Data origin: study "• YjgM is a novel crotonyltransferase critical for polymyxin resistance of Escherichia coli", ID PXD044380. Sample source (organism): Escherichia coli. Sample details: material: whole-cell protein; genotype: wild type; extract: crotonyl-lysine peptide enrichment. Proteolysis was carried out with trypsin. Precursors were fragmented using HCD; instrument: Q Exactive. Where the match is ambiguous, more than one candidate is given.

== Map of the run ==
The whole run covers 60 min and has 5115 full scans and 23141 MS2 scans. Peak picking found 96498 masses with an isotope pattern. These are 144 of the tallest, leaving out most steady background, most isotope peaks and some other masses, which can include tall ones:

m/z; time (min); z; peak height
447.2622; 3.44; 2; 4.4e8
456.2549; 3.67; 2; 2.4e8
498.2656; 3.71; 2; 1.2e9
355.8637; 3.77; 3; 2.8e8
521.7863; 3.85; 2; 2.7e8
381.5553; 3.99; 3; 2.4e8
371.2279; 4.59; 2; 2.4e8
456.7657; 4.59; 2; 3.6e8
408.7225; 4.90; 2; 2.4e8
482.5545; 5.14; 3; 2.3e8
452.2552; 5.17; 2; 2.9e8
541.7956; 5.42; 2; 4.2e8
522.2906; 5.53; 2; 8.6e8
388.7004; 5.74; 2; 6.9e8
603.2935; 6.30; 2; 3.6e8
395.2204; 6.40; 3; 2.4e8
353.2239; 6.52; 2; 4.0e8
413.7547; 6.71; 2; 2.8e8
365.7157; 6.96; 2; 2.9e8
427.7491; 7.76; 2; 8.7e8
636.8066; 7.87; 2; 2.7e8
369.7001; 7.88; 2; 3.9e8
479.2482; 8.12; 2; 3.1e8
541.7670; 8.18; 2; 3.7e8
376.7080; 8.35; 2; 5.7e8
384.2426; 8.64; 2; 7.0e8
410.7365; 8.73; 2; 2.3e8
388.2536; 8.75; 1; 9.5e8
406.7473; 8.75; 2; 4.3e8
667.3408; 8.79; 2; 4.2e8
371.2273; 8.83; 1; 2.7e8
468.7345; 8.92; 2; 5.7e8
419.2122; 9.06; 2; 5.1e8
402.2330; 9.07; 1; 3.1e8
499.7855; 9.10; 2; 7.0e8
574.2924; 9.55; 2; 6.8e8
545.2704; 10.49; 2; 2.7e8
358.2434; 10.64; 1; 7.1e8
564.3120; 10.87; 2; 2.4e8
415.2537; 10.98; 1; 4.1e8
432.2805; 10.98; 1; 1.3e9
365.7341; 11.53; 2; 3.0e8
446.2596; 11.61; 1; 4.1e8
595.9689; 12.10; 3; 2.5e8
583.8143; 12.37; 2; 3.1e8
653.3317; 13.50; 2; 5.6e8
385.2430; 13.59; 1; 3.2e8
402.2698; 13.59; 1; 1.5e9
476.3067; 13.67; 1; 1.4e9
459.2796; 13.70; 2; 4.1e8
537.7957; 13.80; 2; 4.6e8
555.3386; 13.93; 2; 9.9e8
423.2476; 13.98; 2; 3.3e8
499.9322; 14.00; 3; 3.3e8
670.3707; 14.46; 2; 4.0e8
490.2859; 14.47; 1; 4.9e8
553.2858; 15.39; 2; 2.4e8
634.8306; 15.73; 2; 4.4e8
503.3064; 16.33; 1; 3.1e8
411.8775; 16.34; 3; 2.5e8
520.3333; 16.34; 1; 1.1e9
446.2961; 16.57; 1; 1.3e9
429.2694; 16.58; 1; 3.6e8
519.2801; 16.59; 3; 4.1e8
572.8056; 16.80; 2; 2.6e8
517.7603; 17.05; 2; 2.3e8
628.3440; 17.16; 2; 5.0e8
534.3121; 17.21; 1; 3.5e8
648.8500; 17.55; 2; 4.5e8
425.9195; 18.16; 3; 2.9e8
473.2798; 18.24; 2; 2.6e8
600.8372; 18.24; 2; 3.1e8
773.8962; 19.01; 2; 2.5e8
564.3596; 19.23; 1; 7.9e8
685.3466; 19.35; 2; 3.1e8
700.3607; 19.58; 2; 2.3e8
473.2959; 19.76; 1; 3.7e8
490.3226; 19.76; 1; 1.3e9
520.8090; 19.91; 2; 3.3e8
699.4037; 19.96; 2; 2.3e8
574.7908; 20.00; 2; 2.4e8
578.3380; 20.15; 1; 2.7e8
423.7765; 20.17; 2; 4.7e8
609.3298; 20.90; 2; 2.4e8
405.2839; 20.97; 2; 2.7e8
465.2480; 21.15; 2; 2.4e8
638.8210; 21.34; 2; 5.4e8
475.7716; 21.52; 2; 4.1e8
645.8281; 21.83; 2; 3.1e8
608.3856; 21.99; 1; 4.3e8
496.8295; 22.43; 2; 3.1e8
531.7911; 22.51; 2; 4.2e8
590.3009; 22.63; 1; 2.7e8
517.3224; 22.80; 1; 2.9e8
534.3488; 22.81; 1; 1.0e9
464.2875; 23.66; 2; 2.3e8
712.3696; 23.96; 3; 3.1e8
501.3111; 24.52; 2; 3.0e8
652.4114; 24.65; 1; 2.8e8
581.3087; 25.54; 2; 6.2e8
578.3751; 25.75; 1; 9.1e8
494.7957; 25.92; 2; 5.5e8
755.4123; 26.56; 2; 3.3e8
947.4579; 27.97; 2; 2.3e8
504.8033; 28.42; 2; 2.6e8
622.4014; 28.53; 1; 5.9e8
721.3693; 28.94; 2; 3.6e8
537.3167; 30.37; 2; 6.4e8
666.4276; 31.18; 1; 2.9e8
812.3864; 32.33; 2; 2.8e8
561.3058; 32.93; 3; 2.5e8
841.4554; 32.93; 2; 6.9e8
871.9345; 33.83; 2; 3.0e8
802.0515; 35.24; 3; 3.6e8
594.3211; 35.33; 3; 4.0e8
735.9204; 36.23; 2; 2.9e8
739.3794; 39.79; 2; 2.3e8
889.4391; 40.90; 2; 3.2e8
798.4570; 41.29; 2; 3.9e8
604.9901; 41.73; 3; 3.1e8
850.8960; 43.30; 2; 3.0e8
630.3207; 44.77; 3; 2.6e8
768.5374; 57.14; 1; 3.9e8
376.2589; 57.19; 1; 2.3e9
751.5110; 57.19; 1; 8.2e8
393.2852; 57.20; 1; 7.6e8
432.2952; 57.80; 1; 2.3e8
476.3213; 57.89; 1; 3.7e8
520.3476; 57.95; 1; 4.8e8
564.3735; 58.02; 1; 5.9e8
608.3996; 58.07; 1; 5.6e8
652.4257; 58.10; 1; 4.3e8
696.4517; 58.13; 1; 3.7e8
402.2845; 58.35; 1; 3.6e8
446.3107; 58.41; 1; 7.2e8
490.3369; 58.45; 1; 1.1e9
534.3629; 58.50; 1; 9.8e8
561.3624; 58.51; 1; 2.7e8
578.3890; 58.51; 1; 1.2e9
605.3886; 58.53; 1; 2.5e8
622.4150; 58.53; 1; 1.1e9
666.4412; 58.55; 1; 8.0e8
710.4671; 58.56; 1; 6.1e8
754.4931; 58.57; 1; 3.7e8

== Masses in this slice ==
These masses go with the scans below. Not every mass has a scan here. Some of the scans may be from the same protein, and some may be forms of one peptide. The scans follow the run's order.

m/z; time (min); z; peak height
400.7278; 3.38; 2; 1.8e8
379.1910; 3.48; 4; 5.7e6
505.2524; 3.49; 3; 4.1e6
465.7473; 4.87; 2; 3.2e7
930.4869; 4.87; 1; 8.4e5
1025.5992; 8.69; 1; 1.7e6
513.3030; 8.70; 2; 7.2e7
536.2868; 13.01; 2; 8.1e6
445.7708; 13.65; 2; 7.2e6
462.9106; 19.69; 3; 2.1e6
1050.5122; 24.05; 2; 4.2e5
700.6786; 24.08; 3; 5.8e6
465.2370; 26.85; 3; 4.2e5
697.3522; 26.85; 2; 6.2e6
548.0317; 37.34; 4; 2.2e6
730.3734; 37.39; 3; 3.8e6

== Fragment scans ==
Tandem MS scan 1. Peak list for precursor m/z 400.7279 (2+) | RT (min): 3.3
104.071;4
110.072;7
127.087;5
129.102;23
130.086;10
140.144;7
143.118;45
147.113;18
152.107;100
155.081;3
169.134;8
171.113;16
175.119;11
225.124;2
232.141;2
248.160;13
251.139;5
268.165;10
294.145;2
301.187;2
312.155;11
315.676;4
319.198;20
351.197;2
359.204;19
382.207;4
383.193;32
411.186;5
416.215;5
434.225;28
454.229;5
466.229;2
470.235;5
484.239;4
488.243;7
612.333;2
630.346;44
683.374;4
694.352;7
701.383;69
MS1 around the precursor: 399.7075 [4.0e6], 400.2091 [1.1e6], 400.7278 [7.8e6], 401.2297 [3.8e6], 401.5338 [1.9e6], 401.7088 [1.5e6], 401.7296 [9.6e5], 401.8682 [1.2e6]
Possible sequences:
* VAK[Crotonyl]DATK	99%
Protein: Large ribosomal subunit protein uL23 (rplW, P0ADZ2)
Fragment matches:
| m/z | ion |
|---|---|
| 129.102 | y1-18 |
| 130.086 | y1-17 |
| 143.118 | a2 |
| 147.113 | y1 |
| 171.113 | b2 |
| 248.160 | y2 |
| 268.165 | internal-AK[Crotonyl] |
| 301.187 | y3-18 |
| 312.155 | internal-K[Crotonyl]D |
| 315.676 | y5(2+) |
| 319.198 | y3 |
| 351.197 | y6(2+) |
| 383.193 | internal-AK[Crotonyl]D |
| 416.215 | y4-18 |
| 434.225 | y4 |
| 454.229 | internal-AK[Crotonyl]DA |
| 484.239 | internal-K[Crotonyl]DAT |
| 612.333 | y5-18 |
| 630.346 | y5 |
| 683.374 | y6-18 |
| 701.383 | y6 |

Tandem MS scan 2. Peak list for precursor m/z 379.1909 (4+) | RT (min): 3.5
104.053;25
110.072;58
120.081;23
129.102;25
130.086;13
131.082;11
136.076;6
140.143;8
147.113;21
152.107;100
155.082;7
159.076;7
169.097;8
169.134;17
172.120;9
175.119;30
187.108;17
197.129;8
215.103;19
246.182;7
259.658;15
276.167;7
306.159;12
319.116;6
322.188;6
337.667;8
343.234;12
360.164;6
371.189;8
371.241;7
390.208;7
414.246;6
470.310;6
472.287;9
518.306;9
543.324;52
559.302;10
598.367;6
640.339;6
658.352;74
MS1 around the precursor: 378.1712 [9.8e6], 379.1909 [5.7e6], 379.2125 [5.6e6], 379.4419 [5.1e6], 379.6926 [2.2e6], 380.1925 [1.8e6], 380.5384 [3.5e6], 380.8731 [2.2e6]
Possible sequences:
* MK[Crotonyl]FGHHGGNHPVK	90%
Protein: Carbamoyl phosphate synthase small chain (carA, P0A6F2)
Fragment matches:
| m/z | ion |
|---|---|
| 104.053 | immonium M |
| 110.072 | immonium H |
| 120.081 | immonium F |
| 129.102 | y1-18 |
| 130.086 | y1-17 |
| 147.113 | y1 |
| 172.120 | y3(2+) |
| 246.182 | y2 |
| 343.234 | y3 |

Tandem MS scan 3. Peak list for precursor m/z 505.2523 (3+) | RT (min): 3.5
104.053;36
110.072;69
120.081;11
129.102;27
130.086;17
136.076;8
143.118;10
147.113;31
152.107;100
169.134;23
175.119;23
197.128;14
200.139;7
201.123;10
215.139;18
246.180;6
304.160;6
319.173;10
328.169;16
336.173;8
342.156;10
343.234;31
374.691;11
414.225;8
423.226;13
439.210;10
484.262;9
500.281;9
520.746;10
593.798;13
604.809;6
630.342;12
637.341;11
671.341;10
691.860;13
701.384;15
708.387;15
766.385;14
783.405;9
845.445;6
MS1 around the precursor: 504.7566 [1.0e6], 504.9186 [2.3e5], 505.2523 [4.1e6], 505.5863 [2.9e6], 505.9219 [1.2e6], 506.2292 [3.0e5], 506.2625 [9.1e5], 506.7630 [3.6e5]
The same neutral mass as scan 2, at another charge and at about the same time. Recurring here: that scan's y1, y2 and y3.
Possible sequences:
* MK[Crotonyl]FGHHGGNHPVK	99%
Protein: Carbamoyl phosphate synthase small chain (carA, P0A6F2)
Fragment matches:
| m/z | ion |
|---|---|
| 104.053 | immonium M |
| 110.072 | immonium H |
| 120.081 | immonium F |
| 129.102 | y1-18 |
| 130.086 | y1-17 |
| 147.113 | y1 |
| 169.134 | internal-PV-28 |
| 197.128 | internal-PV |
| 246.180 | y2 |
| 328.169 | b2 |
| 342.156 | internal-FGH |
| 343.234 | y3 |
| 423.226 | y8(2+) |
| 593.798 | y11(2+) |
| 691.860 | y12(2+) |
| 708.387 | y7 |
| 845.445 | y8 |

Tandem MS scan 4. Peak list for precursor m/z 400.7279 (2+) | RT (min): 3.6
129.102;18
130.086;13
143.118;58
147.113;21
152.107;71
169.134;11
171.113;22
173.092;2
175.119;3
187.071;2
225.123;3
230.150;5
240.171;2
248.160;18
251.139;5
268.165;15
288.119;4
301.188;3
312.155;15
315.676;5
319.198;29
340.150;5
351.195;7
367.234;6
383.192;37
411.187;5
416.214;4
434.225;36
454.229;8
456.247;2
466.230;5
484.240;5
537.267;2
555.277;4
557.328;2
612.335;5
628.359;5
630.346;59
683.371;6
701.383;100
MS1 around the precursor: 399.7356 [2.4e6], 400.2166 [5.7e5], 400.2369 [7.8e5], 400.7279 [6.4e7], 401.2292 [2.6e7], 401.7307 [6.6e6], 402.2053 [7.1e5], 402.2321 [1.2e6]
Same precursor as scan 1 and at about the same time. Shared peaks include scan 1's y1, y2, y3, y4, y5, y5(2+), y6 and y6(2+).
Possible sequences:
* VAK[Crotonyl]DATK	99%
Protein: Large ribosomal subunit protein uL23 (rplW, P0ADZ2)
Fragment matches:
| m/z | ion |
|---|---|
| 129.102 | y1-18 |
| 130.086 | y1-17 |
| 143.118 | a2 |
| 147.113 | y1 |
| 171.113 | b2 |
| 173.092 | internal-AT |
| 187.071 | internal-DA |
| 230.150 | y2-18 |
| 240.171 | internal-AK[Crotonyl]-28 |
| 248.160 | y2 |
| 268.165 | internal-AK[Crotonyl] |
| 288.119 | internal-DAT |
| 301.188 | y3-18 |
| 312.155 | internal-K[Crotonyl]D |
| 315.676 | y5(2+) |
| 319.198 | y3 |
| 351.195 | y6(2+) |
| 367.234 | b3 |
| 383.192 | internal-AK[Crotonyl]D |
| 416.214 | y4-18 |
| 434.225 | y4 |
| 454.229 | internal-AK[Crotonyl]DA |
| 484.240 | internal-K[Crotonyl]DAT |
| 612.335 | y5-18 |
| 630.346 | y5 |
| 683.371 | y6-18 |
| 701.383 | y6 |

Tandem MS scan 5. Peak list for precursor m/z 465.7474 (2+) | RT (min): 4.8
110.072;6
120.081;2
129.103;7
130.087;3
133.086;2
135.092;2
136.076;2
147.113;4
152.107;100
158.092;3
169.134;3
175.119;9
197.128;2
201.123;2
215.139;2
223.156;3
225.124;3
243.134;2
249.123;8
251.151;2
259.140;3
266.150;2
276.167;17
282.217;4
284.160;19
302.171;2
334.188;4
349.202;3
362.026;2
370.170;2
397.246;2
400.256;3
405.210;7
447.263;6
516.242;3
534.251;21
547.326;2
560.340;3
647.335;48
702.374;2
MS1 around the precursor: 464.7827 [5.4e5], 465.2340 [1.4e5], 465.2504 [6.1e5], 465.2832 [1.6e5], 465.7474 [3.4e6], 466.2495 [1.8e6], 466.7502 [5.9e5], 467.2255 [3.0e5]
Possible sequences:
* SK[Crotonyl]IEETR	99%
Protein: Cytochrome bd-I ubiquinol oxidase subunit 2 (cydB, P0ABK4)
Fragment matches:
| m/z | ion |
|---|---|
| 158.092 | y1-17 |
| 175.119 | y1 |
| 215.139 | internal-IE-28 |
| 225.124 | internal-IE-18 |
| 243.134 | internal-IE |
| 259.140 | y2-17 |
| 266.150 | b2-18 |
| 276.167 | y2 |
| 284.160 | b2 |
| 397.246 | b3 |
| 405.210 | y3 |
| 516.242 | y4-18 |
| 534.251 | y4 |
| 647.335 | y5 |

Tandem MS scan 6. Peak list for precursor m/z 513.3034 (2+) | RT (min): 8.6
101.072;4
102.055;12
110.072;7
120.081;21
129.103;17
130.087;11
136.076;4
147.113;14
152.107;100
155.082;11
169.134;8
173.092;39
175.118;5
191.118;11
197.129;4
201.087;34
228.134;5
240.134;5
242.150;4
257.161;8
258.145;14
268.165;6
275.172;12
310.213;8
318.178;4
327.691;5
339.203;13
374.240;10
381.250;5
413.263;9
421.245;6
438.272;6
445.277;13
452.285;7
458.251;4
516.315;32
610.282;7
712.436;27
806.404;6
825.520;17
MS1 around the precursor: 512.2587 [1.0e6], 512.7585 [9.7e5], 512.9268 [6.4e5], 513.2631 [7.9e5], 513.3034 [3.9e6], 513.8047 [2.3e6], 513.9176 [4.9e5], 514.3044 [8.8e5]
Possible sequences:
* AEIK[Crotonyl]AAVQK	99%
Protein: Large ribosomal subunit protein uL23 (rplW, P0ADZ2)
Fragment matches:
| m/z | ion |
|---|---|
| 101.072 | immonium Q |
| 102.055 | immonium E |
| 129.103 | y1-18 |
| 130.087 | y1-17 |
| 147.113 | y1 |
| 173.092 | a2 |
| 201.087 | b2 |
| 228.134 | internal-VQ |
| 242.150 | internal-AAV |
| 257.161 | y2-18 |
| 258.145 | y2-17 |
| 268.165 | internal-K[Crotonyl]A |
| 275.172 | y2 |
| 310.213 | internal-IK[Crotonyl] |
| 318.178 | b6-17(2+) |
| 339.203 | internal-K[Crotonyl]AA |
| 374.240 | y3 |
| 381.250 | internal-IK[Crotonyl]A |
| 413.263 | y7(2+) |
| 438.272 | internal-K[Crotonyl]AAV |
| 445.277 | y4 |
| 452.285 | internal-IK[Crotonyl]AA |
| 516.315 | y5 |
| 712.436 | y6 |
| 825.520 | y7 |

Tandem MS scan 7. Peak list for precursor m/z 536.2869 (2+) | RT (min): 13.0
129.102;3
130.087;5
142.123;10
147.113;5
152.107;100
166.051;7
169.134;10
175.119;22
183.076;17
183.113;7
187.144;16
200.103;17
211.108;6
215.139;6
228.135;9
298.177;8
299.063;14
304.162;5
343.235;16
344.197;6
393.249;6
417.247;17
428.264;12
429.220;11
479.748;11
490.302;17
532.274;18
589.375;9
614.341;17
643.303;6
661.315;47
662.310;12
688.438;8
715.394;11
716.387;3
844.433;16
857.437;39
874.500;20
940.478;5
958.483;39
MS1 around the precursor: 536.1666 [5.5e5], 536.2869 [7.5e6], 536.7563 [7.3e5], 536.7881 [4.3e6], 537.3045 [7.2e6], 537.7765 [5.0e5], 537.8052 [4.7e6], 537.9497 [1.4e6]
Possible sequences:
* ITK[Crotonyl]EDIER	99%
Protein: Cytochrome bd-I ubiquinol oxidase subunit 2 (cydB, P0ABK4)
Fragment matches:
| m/z | ion |
|---|---|
| 175.119 | y1 |
| 187.144 | a2 |
| 215.139 | b2 |
| 298.177 | internal-TK[Crotonyl] |
| 304.162 | y2 |
| 393.249 | b3-18 |
| 417.247 | y3 |
| 429.220 | y6(2+) |
| 479.748 | y7(2+) |
| 532.274 | y4 |
| 643.303 | y5-18 |
| 661.315 | y5 |
| 857.437 | y6 |
| 940.478 | y7-18 |
| 958.483 | y7 |

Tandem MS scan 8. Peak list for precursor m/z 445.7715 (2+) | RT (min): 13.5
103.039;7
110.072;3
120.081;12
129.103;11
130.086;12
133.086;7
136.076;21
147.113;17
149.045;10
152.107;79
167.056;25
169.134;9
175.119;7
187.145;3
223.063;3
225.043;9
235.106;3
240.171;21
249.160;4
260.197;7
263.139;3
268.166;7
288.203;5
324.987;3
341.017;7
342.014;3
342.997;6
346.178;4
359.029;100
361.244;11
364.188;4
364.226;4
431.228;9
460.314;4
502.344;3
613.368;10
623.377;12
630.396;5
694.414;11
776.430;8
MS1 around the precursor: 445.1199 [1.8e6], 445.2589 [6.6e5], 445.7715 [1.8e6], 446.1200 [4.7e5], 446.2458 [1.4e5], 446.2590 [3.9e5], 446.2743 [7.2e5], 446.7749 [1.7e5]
Possible sequences:
* K[Crotonyl]AYVTLK	99%
Protein: Large ribosomal subunit protein uL23 (rplW, P0ADZ2)
Fragment matches:
| m/z | ion |
|---|---|
| 129.103 | y1-18 |
| 130.086 | y1-17 |
| 136.076 | immonium Y |
| 147.113 | y1 |
| 169.134 | a1 |
| 240.171 | a2 |
| 260.197 | y2 |
| 268.166 | b2 |
| 346.178 | internal-YVT-18 |
| 361.244 | y3 |
| 364.188 | internal-YVT |
| 431.228 | b3 |
| 460.314 | y4 |
| 623.377 | y5 |
| 694.414 | y6 |

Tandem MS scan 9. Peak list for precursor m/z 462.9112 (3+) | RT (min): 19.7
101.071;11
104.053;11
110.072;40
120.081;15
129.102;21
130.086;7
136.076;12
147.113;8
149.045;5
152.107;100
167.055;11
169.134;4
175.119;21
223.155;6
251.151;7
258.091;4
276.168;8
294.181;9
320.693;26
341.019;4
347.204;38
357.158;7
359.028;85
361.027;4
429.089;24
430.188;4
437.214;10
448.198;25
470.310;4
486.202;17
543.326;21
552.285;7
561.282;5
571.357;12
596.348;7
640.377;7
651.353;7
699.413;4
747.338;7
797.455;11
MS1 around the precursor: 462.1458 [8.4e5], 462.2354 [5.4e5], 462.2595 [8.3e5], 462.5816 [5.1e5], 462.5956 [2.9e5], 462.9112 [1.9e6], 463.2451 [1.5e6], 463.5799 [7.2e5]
Possible sequences:
* YFHIADPK[Crotonyl]ATR	99%
Protein: tRNA uridine(34) hydroxylase (trhO, Q8X8P2)
Fragment matches:
| m/z | ion |
|---|---|
| 110.072 | immonium H |
| 120.081 | immonium F |
| 136.076 | immonium Y |
| 175.119 | y1 |
| 276.168 | y2 |
| 320.693 | y5(2+) |
| 347.204 | y3 |
| 430.188 | b3-18 |
| 437.214 | internal-HIAD |
| 448.198 | b3 |
| 543.326 | y4 |
| 561.282 | b4 |
| 640.377 | y5 |

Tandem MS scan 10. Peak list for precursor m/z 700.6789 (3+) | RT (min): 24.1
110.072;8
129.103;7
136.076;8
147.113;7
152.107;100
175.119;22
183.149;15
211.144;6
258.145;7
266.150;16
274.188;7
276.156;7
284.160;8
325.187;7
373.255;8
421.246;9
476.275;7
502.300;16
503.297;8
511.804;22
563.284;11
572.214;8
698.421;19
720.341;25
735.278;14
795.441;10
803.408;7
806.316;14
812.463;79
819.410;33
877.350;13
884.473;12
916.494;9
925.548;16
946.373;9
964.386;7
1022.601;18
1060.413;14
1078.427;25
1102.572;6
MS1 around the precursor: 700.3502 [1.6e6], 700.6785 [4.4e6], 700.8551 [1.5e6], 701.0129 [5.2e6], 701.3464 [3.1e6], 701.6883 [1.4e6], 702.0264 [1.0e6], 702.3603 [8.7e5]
Possible sequences:
* STMDHYAASNPLNK[Crotonyl]EVVR	99%
Protein: Cytochrome bd-I ubiquinol oxidase subunit 2 (cydB, P0ABK4)
Fragment matches:
| m/z | ion |
|---|---|
| 110.072 | immonium H |
| 136.076 | immonium Y |
| 175.119 | y1 |
| 183.149 | internal-PL-28 |
| 211.144 | internal-PL |
| 274.188 | y2 |
| 325.187 | internal-NPL |
| 373.255 | y3 |
| 502.300 | y4 |
| 511.804 | y8(2+) |
| 572.214 | b5 |
| 698.421 | y5 |
| 735.278 | b6 |
| 795.441 | y6-17 |
| 806.316 | b7 |
| 812.463 | y6 |
| 877.350 | b8 |
| 925.548 | y7 |
| 946.373 | b9-18 |
| 964.386 | b9 |
| 1022.601 | y8 |
| 1060.413 | b10-18 |
| 1078.427 | b10 |

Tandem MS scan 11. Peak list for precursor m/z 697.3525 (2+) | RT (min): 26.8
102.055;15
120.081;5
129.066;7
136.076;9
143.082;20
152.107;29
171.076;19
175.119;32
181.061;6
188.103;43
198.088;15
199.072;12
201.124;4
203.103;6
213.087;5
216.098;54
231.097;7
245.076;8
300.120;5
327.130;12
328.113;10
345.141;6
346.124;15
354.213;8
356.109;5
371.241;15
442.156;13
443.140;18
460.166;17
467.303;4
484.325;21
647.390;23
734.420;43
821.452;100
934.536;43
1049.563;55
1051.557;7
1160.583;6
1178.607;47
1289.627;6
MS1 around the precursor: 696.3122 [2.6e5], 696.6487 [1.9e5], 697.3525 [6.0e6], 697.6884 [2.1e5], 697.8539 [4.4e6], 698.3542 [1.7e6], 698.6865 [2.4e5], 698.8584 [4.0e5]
Possible sequences:
* NTEDLSSYLK[Crotonyl]R	99%
Protein: Carbamoyl phosphate synthase small chain (carA, P0A6F2)
Fragment matches:
| m/z | ion |
|---|---|
| 102.055 | immonium E |
| 136.076 | immonium Y |
| 175.119 | y1 |
| 188.103 | a2 |
| 198.088 | b2-18 |
| 199.072 | b2-17 |
| 201.124 | internal-LS |
| 203.103 | internal-TE-28 |
| 213.087 | internal-TE-18 |
| 216.098 | b2 |
| 231.097 | internal-TE |
| 245.076 | internal-ED |
| 327.130 | b3-18 |
| 328.113 | b3-17 |
| 345.141 | b3 |
| 346.124 | internal-TED |
| 354.213 | y2-17 |
| 371.241 | y2 |
| 442.156 | b4-18 |
| 443.140 | b4-17 |
| 460.166 | b4 |
| 467.303 | y3-17 |
| 484.325 | y3 |
| 647.390 | y4 |
| 734.420 | y5 |
| 821.452 | y6 |
| 934.536 | y7 |
| 1049.563 | y8 |
| 1178.607 | y9 |

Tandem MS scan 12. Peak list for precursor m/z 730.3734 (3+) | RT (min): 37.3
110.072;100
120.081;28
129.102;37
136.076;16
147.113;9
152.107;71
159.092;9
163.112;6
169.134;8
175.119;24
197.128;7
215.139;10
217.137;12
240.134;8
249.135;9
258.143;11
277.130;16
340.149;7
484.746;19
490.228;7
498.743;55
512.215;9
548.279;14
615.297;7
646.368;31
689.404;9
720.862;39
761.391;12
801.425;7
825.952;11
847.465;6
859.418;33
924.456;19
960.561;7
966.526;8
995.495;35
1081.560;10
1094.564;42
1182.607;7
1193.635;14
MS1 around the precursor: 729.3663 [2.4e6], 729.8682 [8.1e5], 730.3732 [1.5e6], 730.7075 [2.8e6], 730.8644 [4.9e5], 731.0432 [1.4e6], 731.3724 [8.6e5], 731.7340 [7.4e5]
Possible sequences:
* KEDELPFHVVAYDFGAK[Crotonyl]R	99%
Protein: Carbamoyl phosphate synthase small chain (carA, P0A6F2)
Fragment matches:
| m/z | ion |
|---|---|
| 110.072 | immonium H |
| 120.081 | immonium F |
| 136.076 | immonium Y |
| 175.119 | y1 |
| 240.134 | b2-18 |
| 258.143 | b2 |
| 490.228 | b8-17(2+) |
| 498.743 | b8(2+) |
| 548.279 | b9(2+) |
| 615.297 | b5 |
| 646.368 | y5 |
| 761.391 | y6 |
| 859.418 | b7 |
| 924.456 | y7 |
| 995.495 | y8 |
| 1094.564 | y9 |
| 1193.635 | y10 |

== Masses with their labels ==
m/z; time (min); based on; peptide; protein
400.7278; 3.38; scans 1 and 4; VAK[Crotonyl]DATK; rplW
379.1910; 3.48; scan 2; MK[Crotonyl]FGHHGGNHPVK; carA
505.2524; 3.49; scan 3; MK[Crotonyl]FGHHGGNHPVK; carA
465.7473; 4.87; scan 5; SK[Crotonyl]IEETR; cydB
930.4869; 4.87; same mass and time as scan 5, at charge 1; SK[Crotonyl]IEETR; cydB
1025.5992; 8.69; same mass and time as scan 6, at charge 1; AEIK[Crotonyl]AAVQK; rplW
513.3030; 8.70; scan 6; AEIK[Crotonyl]AAVQK; rplW
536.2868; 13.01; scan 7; ITK[Crotonyl]EDIER; cydB
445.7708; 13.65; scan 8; K[Crotonyl]AYVTLK; rplW
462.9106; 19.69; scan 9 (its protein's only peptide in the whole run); YFHIADPK[Crotonyl]ATR; trhO (rests on one peptide)
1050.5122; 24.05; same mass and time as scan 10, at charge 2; STMDHYAASNPLNK[Crotonyl]EVVR; cydB
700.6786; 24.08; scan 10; STMDHYAASNPLNK[Crotonyl]EVVR; cydB
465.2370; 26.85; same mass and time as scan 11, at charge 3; NTEDLSSYLK[Crotonyl]R; carA
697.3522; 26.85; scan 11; NTEDLSSYLK[Crotonyl]R; carA
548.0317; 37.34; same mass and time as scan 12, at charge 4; KEDELPFHVVAYDFGAK[Crotonyl]R; carA
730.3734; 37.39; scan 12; KEDELPFHVVAYDFGAK[Crotonyl]R; carA

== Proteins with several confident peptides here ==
- Scans 1, 4, 6 and 8: 3 peptides of Large ribosomal subunit protein uL23 (rplW, P0ADZ2). These scans cover residues 34-49 and 82-88 of its 100 residues.
- Scans 2, 3, 11 and 12: 3 peptides of Carbamoyl phosphate synthase small chain (carA, P0A6F2). These scans cover residues 94-104, 186-203 and 286-298 of its 382 residues.
- Scans 5, 7 and 10: 3 peptides of Cytochrome bd-I ubiquinol oxidase subunit 2 (cydB, P0ABK4). These scans cover residues 108-114, 233-250 and 366-373 of its 379 residues.